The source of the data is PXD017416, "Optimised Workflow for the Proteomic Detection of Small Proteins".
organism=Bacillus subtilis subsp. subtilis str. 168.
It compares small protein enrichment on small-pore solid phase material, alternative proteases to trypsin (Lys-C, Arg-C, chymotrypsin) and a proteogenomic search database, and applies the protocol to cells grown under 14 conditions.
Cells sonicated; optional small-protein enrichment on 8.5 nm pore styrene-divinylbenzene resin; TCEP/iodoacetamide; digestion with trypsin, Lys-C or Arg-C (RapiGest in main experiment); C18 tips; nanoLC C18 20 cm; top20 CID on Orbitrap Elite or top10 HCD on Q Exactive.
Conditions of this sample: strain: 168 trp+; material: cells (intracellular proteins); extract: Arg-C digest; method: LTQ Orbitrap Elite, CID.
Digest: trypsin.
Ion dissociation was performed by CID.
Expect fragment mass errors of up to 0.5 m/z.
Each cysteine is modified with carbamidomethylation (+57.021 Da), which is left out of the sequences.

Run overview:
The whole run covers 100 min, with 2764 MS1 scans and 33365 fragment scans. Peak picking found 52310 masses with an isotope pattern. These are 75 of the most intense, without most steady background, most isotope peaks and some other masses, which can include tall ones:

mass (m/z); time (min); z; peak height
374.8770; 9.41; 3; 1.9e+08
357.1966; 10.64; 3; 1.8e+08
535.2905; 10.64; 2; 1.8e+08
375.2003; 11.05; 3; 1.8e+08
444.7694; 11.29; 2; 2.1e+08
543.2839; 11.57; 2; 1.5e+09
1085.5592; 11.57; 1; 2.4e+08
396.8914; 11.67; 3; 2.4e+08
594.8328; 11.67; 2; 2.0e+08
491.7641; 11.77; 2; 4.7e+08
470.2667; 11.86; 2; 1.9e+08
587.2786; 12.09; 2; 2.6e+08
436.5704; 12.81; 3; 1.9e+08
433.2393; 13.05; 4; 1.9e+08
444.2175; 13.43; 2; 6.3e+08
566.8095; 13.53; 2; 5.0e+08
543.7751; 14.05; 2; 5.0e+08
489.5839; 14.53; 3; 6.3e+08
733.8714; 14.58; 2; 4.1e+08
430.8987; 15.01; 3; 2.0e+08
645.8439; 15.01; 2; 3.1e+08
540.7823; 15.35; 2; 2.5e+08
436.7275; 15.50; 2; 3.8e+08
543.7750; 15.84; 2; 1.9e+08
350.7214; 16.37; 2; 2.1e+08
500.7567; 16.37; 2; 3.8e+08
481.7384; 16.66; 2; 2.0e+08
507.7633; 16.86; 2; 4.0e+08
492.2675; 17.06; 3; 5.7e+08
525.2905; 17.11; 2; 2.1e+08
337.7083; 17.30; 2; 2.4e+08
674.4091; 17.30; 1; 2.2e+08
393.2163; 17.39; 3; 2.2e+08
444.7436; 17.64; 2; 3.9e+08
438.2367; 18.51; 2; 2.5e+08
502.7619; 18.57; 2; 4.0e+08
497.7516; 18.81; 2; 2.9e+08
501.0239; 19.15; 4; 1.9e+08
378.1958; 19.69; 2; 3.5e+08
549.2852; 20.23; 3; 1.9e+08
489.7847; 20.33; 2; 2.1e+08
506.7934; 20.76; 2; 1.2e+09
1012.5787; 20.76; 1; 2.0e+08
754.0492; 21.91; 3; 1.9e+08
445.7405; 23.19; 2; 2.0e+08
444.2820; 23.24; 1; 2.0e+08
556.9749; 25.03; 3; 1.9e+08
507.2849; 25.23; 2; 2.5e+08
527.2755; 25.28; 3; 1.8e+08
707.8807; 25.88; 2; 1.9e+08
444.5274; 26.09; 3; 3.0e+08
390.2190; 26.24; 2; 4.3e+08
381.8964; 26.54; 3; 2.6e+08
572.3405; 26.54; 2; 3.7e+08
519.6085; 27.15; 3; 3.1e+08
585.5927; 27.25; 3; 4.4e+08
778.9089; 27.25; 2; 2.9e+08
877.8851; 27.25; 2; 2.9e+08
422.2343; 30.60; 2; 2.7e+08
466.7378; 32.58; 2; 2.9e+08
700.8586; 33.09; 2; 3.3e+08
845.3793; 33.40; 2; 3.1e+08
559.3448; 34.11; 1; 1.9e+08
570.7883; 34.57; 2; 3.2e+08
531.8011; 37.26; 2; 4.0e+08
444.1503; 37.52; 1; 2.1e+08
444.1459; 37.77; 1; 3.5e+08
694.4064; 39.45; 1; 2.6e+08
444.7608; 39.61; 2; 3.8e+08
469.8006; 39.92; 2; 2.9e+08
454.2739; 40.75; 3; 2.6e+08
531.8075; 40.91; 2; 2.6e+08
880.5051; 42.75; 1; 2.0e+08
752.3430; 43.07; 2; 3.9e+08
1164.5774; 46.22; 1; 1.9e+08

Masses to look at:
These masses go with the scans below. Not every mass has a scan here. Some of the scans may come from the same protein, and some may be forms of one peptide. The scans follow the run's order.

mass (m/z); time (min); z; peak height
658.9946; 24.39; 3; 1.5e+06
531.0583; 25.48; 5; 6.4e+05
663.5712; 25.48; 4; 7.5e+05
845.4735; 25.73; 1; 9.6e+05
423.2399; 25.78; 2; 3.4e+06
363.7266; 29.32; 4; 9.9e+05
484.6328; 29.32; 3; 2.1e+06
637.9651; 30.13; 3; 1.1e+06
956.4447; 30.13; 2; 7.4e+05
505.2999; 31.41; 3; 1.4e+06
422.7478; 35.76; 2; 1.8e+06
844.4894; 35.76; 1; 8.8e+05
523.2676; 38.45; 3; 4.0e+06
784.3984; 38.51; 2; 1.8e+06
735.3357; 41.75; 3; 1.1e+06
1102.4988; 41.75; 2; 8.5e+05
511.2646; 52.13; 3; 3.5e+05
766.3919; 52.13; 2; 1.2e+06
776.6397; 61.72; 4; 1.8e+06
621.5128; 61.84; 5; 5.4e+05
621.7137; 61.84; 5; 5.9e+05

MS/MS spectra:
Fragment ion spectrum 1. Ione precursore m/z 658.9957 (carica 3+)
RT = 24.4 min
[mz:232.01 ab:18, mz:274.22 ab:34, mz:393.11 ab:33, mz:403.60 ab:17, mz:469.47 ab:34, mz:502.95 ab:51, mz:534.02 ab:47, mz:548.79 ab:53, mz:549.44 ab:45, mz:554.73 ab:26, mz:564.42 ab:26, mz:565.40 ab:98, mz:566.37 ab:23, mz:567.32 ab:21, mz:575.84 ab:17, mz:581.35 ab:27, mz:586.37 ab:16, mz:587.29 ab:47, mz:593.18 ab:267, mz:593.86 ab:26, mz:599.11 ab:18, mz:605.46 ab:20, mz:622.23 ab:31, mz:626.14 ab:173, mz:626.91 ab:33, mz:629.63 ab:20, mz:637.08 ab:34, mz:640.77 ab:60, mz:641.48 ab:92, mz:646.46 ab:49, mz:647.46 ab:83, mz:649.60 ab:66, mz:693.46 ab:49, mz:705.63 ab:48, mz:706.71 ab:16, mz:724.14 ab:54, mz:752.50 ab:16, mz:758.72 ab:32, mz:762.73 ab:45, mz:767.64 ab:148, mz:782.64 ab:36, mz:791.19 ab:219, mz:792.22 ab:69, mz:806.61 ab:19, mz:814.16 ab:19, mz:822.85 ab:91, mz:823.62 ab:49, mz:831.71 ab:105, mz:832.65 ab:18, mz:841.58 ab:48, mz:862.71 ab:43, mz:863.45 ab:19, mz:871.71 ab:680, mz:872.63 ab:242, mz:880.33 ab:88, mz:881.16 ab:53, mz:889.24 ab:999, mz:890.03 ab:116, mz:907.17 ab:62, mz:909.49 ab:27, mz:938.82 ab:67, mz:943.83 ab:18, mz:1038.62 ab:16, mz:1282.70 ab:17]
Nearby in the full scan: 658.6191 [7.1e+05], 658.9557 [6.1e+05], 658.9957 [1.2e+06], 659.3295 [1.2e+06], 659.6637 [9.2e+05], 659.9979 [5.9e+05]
Interpretation: VVDQSNHEEMLKYNLR
Confidence: confident, 99%
Not ruled out: none in contention
Labelled peaks: y7++ = 469.47 | y8++ = 534.02 | y4+ = 565.40 | y4+ 13C = 566.37 | y14+++ = 593.18 | y15+++ or b6-NH3+ = 626.14 | y5+ = 693.46 | y11++ = 724.14 | y12++ = 767.64 | y13-NH3++ or y13-H2O++ = 822.85 | y13++ = 831.71 | y14-H2O++ or y14-NH3++ = 880.33 | y14++ = 889.24 | b8+ = 909.49

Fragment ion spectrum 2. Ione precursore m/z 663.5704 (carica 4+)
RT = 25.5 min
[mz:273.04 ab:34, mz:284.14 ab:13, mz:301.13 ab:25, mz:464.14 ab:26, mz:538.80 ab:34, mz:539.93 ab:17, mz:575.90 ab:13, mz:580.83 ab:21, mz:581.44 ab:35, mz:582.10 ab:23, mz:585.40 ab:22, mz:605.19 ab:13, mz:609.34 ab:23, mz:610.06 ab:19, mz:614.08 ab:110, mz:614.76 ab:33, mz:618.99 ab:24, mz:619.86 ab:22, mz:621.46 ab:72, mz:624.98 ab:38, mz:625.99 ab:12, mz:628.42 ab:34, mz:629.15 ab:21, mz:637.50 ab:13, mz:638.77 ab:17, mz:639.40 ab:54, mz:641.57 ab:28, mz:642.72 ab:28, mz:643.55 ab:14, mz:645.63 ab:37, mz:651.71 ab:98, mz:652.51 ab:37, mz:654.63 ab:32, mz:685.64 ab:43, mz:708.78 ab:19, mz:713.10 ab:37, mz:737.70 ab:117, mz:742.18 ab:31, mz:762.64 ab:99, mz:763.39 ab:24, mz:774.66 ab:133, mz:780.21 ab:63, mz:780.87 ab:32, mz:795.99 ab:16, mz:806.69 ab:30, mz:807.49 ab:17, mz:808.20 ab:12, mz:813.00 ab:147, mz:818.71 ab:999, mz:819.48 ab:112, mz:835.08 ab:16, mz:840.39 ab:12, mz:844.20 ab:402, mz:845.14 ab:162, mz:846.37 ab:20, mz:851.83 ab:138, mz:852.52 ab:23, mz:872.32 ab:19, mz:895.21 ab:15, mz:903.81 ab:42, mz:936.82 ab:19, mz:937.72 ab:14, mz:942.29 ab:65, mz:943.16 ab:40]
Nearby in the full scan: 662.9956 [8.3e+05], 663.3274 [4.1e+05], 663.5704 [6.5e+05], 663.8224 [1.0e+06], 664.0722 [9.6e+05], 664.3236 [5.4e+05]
Interpretation: VVDQSNHEEMLKYNLRDNYAGR
Confidence: confident, 99%
Not ruled out: none in contention
Labelled peaks: y18+++ = 737.70 | y12++ = 742.18 | y20+++ = 818.71 | b14++ = 844.20 | y21+++ = 851.83

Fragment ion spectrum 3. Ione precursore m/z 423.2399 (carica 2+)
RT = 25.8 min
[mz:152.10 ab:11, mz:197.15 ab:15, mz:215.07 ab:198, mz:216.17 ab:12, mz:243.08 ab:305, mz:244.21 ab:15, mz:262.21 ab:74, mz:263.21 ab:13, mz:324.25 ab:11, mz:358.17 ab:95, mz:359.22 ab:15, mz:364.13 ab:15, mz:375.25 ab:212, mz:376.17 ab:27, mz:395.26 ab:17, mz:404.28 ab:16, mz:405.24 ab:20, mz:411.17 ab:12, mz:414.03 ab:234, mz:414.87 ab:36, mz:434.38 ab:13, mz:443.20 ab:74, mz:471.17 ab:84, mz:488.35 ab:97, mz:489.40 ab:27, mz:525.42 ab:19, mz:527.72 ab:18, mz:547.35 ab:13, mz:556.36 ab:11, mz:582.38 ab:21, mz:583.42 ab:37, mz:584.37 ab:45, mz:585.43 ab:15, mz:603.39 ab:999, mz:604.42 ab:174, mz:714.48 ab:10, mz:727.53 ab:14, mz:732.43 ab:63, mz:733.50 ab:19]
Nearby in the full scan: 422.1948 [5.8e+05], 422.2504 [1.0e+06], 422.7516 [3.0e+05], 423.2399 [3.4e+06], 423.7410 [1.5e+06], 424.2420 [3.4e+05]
Interpretation: LEDIISR
Confidence: confident, 99%
Not ruled out: none in contention
Labelled peaks: a2+ = 215.07 | b2+ = 243.08 | y2+ = 262.21 | b3+ = 358.17 | b3+ 13C = 359.22 | y3+ = 375.25 | y3+ 13C = 376.17 | precursor-H2O++ = 414.03 | a4+ = 443.20 | b4+ = 471.17 | y4+ = 488.35 | y4+ 13C = 489.40 | b5+ = 584.37 | y5+ = 603.39 | y5+ 13C = 604.42 | y6+ = 732.43 | y6+ 13C = 733.50

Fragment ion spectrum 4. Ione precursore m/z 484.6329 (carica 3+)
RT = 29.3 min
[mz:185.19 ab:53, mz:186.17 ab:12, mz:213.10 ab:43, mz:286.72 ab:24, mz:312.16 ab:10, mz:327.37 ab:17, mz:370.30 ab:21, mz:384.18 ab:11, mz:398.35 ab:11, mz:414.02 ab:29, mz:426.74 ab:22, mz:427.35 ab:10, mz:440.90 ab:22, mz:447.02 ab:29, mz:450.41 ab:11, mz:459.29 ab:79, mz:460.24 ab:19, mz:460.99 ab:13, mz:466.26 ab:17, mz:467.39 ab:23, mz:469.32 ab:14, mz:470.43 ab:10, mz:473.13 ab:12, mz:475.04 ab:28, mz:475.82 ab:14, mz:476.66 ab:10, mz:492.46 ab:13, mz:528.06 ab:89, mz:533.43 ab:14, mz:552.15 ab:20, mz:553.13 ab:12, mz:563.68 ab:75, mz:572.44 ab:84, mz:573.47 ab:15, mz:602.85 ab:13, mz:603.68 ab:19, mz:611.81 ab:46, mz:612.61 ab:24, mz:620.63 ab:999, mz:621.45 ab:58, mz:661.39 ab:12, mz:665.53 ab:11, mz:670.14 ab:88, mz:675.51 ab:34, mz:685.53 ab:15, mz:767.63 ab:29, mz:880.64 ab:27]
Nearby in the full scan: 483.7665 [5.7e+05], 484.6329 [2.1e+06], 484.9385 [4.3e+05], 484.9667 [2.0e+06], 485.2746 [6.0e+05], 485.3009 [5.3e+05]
Interpretation: LVNAAGKLILFHR
Confidence: confident, 99%
Not ruled out: none in contention
Labelled peaks: a2+ = 185.19 | b2+ = 213.10 | y4++ = 286.72 | y11+++ = 414.02 | b9++ = 440.90 | y12+++ = 447.02 | y3+ = 459.29 | y3+ 13C = 460.24 | y9++ = 528.06 | y10++ = 563.68 | y4+ = 572.44 | y4+ 13C = 573.47 | y11++ = 620.63 | y12++ = 670.14 | b8+ = 767.63 | b9+ = 880.64

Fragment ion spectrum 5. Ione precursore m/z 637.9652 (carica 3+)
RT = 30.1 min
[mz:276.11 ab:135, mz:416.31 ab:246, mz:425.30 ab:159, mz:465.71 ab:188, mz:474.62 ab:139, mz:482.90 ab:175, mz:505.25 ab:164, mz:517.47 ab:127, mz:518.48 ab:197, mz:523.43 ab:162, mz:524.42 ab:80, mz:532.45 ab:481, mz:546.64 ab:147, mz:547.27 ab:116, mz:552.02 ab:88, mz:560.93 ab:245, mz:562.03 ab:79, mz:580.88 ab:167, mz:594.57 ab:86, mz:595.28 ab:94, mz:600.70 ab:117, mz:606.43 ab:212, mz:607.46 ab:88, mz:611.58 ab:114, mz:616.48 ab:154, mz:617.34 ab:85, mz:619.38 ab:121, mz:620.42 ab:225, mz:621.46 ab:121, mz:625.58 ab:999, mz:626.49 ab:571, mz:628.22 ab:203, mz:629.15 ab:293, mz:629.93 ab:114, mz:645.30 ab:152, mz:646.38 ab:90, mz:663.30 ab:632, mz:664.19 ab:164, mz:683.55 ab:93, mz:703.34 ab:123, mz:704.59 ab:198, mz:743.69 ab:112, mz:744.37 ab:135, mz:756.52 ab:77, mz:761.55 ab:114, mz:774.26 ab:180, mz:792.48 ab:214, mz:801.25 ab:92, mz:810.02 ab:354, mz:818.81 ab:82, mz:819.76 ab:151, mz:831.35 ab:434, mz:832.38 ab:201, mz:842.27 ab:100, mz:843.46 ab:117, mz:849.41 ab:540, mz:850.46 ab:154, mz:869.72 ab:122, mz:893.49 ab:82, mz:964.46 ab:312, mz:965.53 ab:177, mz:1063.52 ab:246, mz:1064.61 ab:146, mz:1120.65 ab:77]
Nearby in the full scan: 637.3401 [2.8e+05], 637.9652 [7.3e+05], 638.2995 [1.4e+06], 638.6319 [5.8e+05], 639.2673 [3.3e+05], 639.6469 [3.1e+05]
Interpretation: SGSEWKFAAVGEGTNDTR
Confidence: confident, 99%
Not ruled out: none in contention
Labelled peaks: y2+ = 276.11 | y8++ = 425.30 | b9++ = 482.90 | y4+ = 505.25 | b10-H2O++ = 523.43 | b10++ = 532.45 | b5+ = 547.27 | b11++ = 560.93 | y5+ = 606.43 | y5+ 13C = 607.46 | b12-H2O++ = 616.48 | y12++ = 619.38 | b12++ = 625.58 | y6+ = 663.30 | y6+ 13C = 664.19 | y13++ = 683.55 | b14++ = 704.59 | b15++ = 761.55 | y7+ = 792.48 | b16-H2O++ = 810.02 | b16++ = 818.81 | y8-H2O+ = 831.35 | y8+ = 849.41 | y8+ 13C = 850.46 | b17++ = 869.72 | b8+ = 893.49 | b9+ = 964.46 | b9+ 13C = 965.53 | b10+ = 1063.52 | b10+ 13C = 1064.61 | b11+ = 1120.65

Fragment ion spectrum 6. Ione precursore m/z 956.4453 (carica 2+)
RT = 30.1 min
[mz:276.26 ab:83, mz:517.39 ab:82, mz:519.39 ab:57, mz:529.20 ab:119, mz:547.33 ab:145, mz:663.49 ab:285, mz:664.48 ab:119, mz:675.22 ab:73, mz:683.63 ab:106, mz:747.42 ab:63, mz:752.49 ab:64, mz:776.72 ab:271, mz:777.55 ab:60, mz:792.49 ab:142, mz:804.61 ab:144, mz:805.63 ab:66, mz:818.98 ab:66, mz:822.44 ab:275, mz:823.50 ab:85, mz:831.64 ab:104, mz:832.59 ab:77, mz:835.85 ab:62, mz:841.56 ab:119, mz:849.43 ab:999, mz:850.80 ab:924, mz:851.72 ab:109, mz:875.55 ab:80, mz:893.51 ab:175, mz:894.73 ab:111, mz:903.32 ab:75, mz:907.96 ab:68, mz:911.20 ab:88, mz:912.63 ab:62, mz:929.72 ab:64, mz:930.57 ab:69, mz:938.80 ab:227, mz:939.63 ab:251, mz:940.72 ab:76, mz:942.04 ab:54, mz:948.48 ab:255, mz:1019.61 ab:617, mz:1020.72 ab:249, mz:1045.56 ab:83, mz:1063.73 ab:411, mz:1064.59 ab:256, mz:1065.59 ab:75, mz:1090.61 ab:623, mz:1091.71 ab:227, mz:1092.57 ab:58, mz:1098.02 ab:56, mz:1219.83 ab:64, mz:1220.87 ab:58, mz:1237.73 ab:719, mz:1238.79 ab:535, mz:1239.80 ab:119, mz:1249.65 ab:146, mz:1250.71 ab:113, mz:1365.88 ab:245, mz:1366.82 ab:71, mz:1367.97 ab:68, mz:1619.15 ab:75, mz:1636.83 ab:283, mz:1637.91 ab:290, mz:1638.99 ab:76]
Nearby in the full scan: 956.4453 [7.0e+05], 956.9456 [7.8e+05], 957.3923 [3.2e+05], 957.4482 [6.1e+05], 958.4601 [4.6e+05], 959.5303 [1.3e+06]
Same neutral mass as scan 5, in a different charge state and at about the same time. Recurring here: that scan's b8+, b10+, b16++, y2+, y6+, y7+, y8+ and y13++.
Interpretation: SGSEWKFAAVGEGTNDTR
Confidence: confident, 99%
Not ruled out: none in contention
Labelled peaks: y2+ = 276.26 | a5+ = 519.39 | b5-H2O+ = 529.20 | b5+ = 547.33 | y6+ = 663.49 | y6+ 13C = 664.48 | y13++ = 683.63 | y14++ = 776.72 | y7+ = 792.49 | b7-H2O+ = 804.61 | b7-H2O+ 13C = 805.63 | b16++ = 818.98 | b7+ = 822.44 | b7+ 13C = 823.50 | y8+ = 849.43 | b8-H2O+ = 875.55 | b8+ = 893.51 | y9-H2O+ = 930.57 | y9+ = 948.48 | y10+ = 1019.61 | y10+ 13C = 1020.72 | b10-H2O+ = 1045.56 | b10+ = 1063.73 | b10+ 13C = 1064.59 | y11+ = 1090.61 | y11+ 13C = 1091.71 | y12+ = 1237.73 | y12+ 13C = 1238.79 | b12+ = 1249.65 | b12+ 13C = 1250.71 | y13+ = 1365.88 | y13+ 13C = 1366.82 | b16+ = 1636.83 | b16+ 13C = 1637.91

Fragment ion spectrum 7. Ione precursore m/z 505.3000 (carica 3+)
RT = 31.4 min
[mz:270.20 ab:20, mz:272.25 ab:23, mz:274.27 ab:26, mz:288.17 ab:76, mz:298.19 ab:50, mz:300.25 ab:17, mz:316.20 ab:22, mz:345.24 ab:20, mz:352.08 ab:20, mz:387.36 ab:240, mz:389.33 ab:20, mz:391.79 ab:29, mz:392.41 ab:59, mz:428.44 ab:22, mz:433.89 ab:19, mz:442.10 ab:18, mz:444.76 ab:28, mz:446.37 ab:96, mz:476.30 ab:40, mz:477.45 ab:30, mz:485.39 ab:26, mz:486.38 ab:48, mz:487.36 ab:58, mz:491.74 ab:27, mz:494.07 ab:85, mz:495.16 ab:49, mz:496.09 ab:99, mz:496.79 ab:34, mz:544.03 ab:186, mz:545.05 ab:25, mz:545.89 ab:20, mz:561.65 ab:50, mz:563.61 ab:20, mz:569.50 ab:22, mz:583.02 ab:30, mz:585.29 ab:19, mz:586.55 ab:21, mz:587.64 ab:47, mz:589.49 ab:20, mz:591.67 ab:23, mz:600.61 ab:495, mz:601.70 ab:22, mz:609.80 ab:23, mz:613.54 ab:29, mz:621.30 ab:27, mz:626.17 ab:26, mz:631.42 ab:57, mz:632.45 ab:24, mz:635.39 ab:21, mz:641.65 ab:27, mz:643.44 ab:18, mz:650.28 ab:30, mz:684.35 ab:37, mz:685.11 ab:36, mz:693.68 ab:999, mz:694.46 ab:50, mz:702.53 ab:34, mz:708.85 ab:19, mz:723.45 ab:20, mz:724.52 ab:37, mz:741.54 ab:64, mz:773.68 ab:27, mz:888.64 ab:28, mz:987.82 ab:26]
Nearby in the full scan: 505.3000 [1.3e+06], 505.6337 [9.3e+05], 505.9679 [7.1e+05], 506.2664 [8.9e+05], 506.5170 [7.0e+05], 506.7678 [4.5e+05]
Interpretation: KWLVVDAAGKTLGR
Confidence: confident, 99%
Not ruled out: none in contention
Labelled peaks: y3+ = 345.24 | y8++ = 387.36 | y4+ = 446.37 | y10++ = 494.07 | y11++ = 544.03 | y12++ = 600.61 | y6+ = 631.42 | y6+ 13C = 632.45 | y13++ = 693.68 | y7+ = 702.53 | b6+ = 741.54 | y8+ = 773.68 | y9+ = 888.64

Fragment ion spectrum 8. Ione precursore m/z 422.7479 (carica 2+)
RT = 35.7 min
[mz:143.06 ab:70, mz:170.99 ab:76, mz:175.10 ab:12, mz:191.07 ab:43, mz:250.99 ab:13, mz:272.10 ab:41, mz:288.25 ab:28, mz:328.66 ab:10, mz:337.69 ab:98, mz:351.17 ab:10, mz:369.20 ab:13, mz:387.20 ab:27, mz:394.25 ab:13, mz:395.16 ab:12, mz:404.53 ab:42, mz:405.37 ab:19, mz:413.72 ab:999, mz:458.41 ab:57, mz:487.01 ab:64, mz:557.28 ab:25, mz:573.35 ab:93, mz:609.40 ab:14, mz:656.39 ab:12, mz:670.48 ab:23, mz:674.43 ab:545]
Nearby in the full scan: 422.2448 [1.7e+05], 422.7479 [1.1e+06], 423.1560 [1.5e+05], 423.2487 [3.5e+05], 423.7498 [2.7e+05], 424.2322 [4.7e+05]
Interpretation: GITDGLLR
Confidence: fairly confident, 95%
Not ruled out: none in contention
Labelled peaks: a2+ = 143.06 | b2+ = 170.99 | y1+ = 175.10 | b3+ = 272.10 | y2+ = 288.25 | y6++ = 337.69 | b4-H2O+ = 369.20 | b4+ = 387.20 | precursor-H2O++ = 413.72 | y4+ = 458.41 | b6+ = 557.28 | y5+ = 573.35 | y6-H2O+ = 656.39 | b7+ = 670.48 | y6+ = 674.43

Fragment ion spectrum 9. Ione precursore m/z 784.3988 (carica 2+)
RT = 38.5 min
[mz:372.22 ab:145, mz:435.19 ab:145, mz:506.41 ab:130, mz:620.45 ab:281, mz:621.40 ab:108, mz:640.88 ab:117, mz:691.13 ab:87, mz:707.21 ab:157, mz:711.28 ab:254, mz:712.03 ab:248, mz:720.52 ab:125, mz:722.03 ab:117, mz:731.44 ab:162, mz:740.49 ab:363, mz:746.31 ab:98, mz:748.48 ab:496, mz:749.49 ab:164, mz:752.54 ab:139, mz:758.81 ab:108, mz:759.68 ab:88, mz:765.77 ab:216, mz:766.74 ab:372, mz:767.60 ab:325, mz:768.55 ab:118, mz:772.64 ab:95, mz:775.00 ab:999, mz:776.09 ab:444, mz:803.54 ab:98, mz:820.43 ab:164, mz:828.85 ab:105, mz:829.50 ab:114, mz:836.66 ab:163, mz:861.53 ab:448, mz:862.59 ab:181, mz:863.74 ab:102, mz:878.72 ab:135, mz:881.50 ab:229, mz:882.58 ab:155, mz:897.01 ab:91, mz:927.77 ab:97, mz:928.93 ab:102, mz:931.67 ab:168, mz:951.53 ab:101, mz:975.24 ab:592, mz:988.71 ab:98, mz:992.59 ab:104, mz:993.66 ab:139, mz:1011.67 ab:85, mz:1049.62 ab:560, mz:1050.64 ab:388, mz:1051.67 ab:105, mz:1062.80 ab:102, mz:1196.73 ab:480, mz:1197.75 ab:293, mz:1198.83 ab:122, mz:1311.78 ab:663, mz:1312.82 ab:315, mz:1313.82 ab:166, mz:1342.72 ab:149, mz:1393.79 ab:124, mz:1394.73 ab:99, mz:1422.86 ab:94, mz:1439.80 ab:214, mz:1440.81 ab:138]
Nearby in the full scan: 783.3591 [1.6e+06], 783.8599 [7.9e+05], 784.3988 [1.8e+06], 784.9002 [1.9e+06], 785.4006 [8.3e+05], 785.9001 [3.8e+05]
Interpretation: KQDFGMIQNAFIR
Confidence: confident, 99%
Not ruled out: none in contention
Labelled peaks: b3+ = 372.22 | y4+ = 506.41 | y5+ = 620.45 | y5+ 13C = 621.40 | b11++ = 640.88 | y12++ = 720.52 | y6-NH3+ = 731.44 | y6+ = 748.48 | y6+ 13C = 749.49 | precursor-H2O++ = 775.00 | b7-NH3+ = 803.54 | b7+ = 820.43 | y7+ = 861.53 | y7+ 13C = 862.59 | y8+ = 992.59 | y9+ = 1049.62 | y9+ 13C = 1050.64 | y10+ = 1196.73 | y10+ 13C = 1197.75 | y11+ = 1311.78 | y11+ 13C = 1312.82 | b12+ = 1393.79 | b12+ 13C = 1394.73 | y12+ = 1439.80 | y12+ 13C = 1440.81

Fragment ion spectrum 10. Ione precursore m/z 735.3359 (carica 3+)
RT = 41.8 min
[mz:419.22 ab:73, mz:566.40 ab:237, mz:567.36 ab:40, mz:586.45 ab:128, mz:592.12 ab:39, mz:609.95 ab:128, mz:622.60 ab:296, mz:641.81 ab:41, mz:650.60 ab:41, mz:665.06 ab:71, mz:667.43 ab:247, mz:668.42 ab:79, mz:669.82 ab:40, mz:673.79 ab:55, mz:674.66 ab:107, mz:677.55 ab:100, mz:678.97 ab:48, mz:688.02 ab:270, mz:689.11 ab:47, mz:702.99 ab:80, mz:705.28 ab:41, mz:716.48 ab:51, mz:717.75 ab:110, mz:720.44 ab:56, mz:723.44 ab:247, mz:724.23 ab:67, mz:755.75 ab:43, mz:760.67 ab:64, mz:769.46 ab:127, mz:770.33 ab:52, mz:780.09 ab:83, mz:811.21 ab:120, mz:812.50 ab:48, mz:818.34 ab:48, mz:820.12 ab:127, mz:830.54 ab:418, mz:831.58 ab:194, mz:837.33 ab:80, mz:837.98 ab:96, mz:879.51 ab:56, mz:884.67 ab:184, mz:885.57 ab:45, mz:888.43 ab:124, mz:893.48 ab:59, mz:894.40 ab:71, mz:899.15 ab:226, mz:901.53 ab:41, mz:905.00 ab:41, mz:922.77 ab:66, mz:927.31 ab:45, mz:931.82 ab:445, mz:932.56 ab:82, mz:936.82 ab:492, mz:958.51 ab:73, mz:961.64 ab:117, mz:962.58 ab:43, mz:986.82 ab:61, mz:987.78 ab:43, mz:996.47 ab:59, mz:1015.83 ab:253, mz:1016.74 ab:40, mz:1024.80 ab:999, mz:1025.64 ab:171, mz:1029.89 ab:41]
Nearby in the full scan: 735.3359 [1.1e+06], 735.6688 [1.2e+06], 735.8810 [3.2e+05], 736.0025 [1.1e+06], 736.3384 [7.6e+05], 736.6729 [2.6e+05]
Interpretation: GVGESTDIVQKEMYTFEDR
Confidence: confident, 99%
Not ruled out: none in contention
Labelled peaks: y3+ = 419.22 | y4+ = 566.40 | y4+ 13C = 567.36 | y9++ = 609.95 | b12++ = 622.60 | y5+ = 667.43 | y5+ 13C = 668.42 | b13++ = 688.02 | y11++ = 723.44 | b14++ = 769.46 | y12++ = 780.09 | b15-H2O++ = 811.21 | y6-H2O+ = 812.50 | b15++ = 820.12 | y6+ = 830.54 | y6+ 13C = 831.58 | y13++ = 837.33 | b16-H2O++ = 884.67 | y15++ = 931.82 | y7+ = 961.64 | y7+ 13C = 962.58 | b18++ or y17-H2O++ = 1015.83 | y17++ = 1024.80

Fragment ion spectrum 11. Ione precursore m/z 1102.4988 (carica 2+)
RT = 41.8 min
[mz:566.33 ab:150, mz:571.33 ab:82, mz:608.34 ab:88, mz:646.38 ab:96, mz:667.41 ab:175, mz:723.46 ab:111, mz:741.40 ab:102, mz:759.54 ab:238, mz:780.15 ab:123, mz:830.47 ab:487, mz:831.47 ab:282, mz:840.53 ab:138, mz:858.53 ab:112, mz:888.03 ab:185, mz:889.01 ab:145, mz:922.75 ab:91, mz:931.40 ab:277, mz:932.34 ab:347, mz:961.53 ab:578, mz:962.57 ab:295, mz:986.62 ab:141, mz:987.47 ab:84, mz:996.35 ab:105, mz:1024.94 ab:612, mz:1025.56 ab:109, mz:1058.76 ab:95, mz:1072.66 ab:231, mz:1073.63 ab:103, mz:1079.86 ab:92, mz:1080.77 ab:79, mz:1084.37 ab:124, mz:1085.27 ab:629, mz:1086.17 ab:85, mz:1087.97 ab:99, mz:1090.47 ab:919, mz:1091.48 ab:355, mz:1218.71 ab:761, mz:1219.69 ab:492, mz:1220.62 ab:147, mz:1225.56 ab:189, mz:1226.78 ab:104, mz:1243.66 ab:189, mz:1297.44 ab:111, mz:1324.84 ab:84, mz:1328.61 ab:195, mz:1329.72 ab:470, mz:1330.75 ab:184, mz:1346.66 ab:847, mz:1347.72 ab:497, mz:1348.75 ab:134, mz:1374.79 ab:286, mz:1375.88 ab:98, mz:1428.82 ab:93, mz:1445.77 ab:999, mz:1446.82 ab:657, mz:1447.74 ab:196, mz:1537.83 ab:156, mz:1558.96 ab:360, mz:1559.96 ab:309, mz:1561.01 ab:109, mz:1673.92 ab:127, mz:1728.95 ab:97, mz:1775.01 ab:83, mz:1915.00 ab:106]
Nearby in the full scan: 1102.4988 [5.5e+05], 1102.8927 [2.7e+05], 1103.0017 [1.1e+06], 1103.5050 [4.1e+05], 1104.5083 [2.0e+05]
The same neutral mass as scan 10, in a different charge state and at about the same time. Shared peaks include scan 10's y4+, y5+, y6+, y7+, y11++, y12++ and y17++.
Interpretation: GVGESTDIVQKEMYTFEDR
Confidence: confident, 99%
Not ruled out: none in contention
Labelled peaks: y4+ = 566.33 | b7+ = 646.38 | y5+ = 667.41 | y11++ = 723.46 | b8-H2O+ = 741.40 | b8+ = 759.54 | y12++ = 780.15 | y6+ = 830.47 | y6+ 13C = 831.47 | b9-H2O+ = 840.53 | b9+ = 858.53 | y14++ = 888.03 | y7+ = 961.53 | y7+ 13C = 962.57 | b10+ = 986.62 | b10+ 13C = 987.47 | y16++ = 996.35 | y17++ = 1024.94 | y8+ = 1090.47 | y8+ 13C = 1091.48 | y9+ = 1218.71 | y9+ 13C = 1219.69 | b12+ = 1243.66 | y10-H2O+ = 1328.61 | y10+ = 1346.66 | y10+ 13C = 1347.72 | b13+ = 1374.79 | b13+ 13C = 1375.88 | y11-NH3+ = 1428.82 | y11+ = 1445.77 | y11+ 13C = 1446.82 | b14+ = 1537.83 | y12+ = 1558.96 | y12+ 13C = 1559.96 | y13+ = 1673.92 | y14+ = 1775.01 | b17+ = 1915.00

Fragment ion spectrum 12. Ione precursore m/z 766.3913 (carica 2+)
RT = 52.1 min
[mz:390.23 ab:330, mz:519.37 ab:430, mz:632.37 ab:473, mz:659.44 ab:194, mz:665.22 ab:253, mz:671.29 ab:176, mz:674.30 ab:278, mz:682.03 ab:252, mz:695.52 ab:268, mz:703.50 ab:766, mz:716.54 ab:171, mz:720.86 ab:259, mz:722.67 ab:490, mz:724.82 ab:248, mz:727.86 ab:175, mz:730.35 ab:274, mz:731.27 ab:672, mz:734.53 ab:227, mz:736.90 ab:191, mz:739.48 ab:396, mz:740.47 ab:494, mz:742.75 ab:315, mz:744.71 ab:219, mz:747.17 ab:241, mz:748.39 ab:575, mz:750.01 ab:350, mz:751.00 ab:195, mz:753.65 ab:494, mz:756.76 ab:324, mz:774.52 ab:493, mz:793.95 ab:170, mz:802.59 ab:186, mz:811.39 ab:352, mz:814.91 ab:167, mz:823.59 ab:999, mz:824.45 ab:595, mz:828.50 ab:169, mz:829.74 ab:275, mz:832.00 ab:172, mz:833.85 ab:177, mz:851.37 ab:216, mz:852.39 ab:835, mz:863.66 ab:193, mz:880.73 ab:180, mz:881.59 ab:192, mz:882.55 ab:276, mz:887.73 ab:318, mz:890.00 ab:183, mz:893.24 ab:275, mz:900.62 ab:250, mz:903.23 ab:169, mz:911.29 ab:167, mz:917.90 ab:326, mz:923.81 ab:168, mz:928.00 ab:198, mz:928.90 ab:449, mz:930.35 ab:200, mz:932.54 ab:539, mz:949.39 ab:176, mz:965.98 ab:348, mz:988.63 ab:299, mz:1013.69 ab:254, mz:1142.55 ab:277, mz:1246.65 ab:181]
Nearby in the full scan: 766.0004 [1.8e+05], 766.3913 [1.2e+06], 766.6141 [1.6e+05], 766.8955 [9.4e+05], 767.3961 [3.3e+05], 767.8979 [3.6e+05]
Interpretation: TALEETIAALEGGTR
Confidence: confident, 99%
Not ruled out: none in contention
Labelled peaks: y4+ = 390.23 | y5+ = 519.37 | y6+ = 632.37 | y7+ = 703.50 | b7-H2O+ = 740.47 | y8+ = 774.52 | b9-H2O+ = 882.55 | y9+ = 887.73 | b9+ = 900.62 | y10+ = 988.63 | b10+ = 1013.69 | b11+ = 1142.55 | y12+ = 1246.65

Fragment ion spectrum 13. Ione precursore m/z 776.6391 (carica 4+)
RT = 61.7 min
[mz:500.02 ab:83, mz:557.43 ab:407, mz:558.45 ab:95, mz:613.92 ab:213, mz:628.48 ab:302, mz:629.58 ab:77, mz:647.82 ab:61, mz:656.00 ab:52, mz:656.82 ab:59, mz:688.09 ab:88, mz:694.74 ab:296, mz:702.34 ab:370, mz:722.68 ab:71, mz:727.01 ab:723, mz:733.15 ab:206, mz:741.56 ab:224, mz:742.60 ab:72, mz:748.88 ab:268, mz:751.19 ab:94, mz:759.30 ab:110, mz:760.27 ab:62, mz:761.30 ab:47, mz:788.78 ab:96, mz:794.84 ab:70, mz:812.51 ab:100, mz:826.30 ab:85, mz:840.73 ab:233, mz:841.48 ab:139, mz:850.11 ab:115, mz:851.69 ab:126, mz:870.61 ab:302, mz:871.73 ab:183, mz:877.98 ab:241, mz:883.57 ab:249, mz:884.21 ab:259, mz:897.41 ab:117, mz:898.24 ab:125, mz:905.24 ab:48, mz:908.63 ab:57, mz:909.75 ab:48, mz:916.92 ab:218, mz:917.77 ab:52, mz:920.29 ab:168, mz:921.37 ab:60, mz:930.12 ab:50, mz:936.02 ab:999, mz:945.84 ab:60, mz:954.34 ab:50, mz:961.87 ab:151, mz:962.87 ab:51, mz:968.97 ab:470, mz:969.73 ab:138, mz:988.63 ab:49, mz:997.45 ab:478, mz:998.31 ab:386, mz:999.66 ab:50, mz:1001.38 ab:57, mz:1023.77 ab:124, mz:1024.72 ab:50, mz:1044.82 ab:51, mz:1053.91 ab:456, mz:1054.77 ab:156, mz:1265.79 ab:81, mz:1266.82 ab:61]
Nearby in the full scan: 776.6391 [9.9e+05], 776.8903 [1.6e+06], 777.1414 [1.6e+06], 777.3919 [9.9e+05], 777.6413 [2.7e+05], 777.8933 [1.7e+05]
Interpretation: LSVGVEHADDLEHDFEQALKEIAPVSVR
Confidence: confident, 99%
Not ruled out: none in contention
Labelled peaks: y9++ = 500.02 | y5+ = 557.43 | y5+ 13C = 558.45 | y16+++ = 613.92 | y6+ = 628.48 | y6+ 13C = 629.58 | y12++ = 656.00 | y18+++ = 694.74 | y19+++ = 733.15 | y7+ = 741.56 | y7+ 13C = 742.60 | b14++ = 759.30 | b21+++ or y21-H2O+++ = 788.78 | b22+++ = 826.30 | y22+++ = 840.73 | b23+++ = 850.11 | y15++ = 851.69 | y8+ = 870.61 | y8+ 13C = 871.73 | y23+++ = 883.57 | b16++ = 897.41 | b9+ = 908.63 | y16++ = 920.29 | b17++ = 961.87 | y26+++ = 968.97 | b18++ = 997.45 | b19++ = 1053.91

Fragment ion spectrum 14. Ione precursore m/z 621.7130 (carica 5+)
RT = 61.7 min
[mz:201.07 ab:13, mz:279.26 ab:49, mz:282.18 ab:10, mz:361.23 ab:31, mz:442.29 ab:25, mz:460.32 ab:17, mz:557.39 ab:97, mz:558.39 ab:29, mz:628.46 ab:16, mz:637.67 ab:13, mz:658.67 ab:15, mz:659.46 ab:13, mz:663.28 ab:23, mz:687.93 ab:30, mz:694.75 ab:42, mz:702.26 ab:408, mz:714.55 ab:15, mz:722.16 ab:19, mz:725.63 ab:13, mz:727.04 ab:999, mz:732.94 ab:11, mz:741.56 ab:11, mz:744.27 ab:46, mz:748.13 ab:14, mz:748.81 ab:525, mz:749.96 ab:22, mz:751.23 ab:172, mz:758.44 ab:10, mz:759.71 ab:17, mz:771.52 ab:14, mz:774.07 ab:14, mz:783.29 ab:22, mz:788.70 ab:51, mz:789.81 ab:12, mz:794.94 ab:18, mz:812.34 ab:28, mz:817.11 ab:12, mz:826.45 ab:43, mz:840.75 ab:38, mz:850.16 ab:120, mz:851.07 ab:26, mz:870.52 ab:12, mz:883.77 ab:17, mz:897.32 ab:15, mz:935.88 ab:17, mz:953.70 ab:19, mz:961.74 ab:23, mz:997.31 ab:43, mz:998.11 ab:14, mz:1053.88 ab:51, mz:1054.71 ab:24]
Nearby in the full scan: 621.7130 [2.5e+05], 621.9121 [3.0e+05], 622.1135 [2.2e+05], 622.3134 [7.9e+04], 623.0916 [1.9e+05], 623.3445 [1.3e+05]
Interpretation: LSVGVEHADDLEHDFEQALKEIAPVSVR as its M+1 isotope
Confidence: leaning, 65%
Not ruled out: LSVGVEHADDLEHDFEQ(+0.98)ALKEIAPVSVR (doubtful, 35%)
Labelled peaks (top candidate): y5++ = 279.26 | y3+ = 361.23 | y4-H2O+ = 442.29 | y5+ = 557.39 | y5+ 13C = 558.39 | b13++ = 702.26 | b14-NH3++ = 751.23 | y22+++ = 840.75 | b23+++ = 850.16 | b17++ = 961.74 | b19++ = 1053.88

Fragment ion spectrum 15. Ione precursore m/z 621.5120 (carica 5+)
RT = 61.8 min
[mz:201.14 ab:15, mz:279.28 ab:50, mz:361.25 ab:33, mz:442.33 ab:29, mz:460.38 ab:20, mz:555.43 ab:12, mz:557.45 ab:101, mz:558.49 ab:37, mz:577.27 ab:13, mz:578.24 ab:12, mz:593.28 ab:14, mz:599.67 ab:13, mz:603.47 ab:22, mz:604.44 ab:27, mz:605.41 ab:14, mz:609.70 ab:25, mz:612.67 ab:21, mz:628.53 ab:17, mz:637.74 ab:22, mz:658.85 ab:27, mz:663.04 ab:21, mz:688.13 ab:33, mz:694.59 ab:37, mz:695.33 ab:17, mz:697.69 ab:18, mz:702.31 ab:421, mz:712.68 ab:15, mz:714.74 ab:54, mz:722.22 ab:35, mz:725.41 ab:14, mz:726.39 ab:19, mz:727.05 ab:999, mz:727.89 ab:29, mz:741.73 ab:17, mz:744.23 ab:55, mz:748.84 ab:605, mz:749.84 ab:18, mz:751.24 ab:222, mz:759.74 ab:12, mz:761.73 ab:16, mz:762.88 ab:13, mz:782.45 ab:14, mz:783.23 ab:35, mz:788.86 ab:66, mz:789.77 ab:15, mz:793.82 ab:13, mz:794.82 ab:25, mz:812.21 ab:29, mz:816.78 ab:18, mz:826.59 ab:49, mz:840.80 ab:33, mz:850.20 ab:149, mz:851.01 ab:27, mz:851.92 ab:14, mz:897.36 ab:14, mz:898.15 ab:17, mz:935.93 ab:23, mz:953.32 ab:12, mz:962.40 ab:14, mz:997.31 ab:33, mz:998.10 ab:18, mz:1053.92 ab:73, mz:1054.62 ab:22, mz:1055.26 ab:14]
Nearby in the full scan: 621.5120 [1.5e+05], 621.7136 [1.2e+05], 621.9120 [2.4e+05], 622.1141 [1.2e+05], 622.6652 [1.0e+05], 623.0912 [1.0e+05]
Interpretation: LSVGVEHADDLEHDFEQALKEIAPVSVR
Confidence: confident, 99%
Not ruled out: none in contention
Labelled peaks: y5++ = 279.28 | y3+ = 361.25 | y4-H2O+ = 442.33 | y5+ = 557.45 | y5+ 13C = 558.49 | b13++ = 702.31 | b7+ = 722.22 | y19-H2O+++ = 727.05 | b14-NH3++ = 751.24 | b23+++ = 850.20

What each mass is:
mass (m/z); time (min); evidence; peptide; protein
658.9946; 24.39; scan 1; VVDQSNHEEMLKYNLR; yceC
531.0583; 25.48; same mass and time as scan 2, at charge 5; VVDQSNHEEMLKYNLRDNYAGR; yceC
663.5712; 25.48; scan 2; VVDQSNHEEMLKYNLRDNYAGR; yceC
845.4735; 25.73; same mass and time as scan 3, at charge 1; LEDIISR; yceC
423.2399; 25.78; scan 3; LEDIISR; yceC
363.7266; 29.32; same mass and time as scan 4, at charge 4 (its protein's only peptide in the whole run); LVNAAGKLILFHR; yhzD (rests on one peptide)
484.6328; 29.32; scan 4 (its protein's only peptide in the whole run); LVNAAGKLILFHR; yhzD (rests on one peptide)
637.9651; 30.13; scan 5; SGSEWKFAAVGEGTNDTR; yceC
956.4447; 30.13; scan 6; SGSEWKFAAVGEGTNDTR; yceC
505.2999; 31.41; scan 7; KWLVVDAAGKTLGR; rplM
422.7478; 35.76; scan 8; GITDGLLR; metC (or a close relative)
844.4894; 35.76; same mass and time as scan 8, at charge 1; GITDGLLR; metC (or a close relative)
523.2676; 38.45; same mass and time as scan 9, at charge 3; KQDFGMIQNAFIR; yceC
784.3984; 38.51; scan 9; KQDFGMIQNAFIR; yceC
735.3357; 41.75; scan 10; GVGESTDIVQKEMYTFEDR; hisS
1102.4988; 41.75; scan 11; GVGESTDIVQKEMYTFEDR; hisS
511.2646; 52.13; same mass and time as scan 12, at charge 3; TALEETIAALEGGTR; metC
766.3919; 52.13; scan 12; TALEETIAALEGGTR; metC
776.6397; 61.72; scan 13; LSVGVEHADDLEHDFEQALKEIAPVSVR; metC
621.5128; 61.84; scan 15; LSVGVEHADDLEHDFEQALKEIAPVSVR; metC
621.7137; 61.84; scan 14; LSVGVEHADDLEHDFEQALKEIAPVSVR as its M+1 isotope (uncertain); metC

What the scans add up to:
- Scans 1, 2, 3, 5, 6 and 9: 5 peptides of Stress response protein SCP2 (yceC, P81100). These scans cover residues 128-162 and 173-197 of its 199 residues.
- Scans 8, 12, 13, 14 and 15: 3 peptides of Cystathionine beta-lyase MetC (metC, O31632). These scans cover residues 58-72 and 355-390 of its 390 residues. 1 of the peptides could also come from a close relative.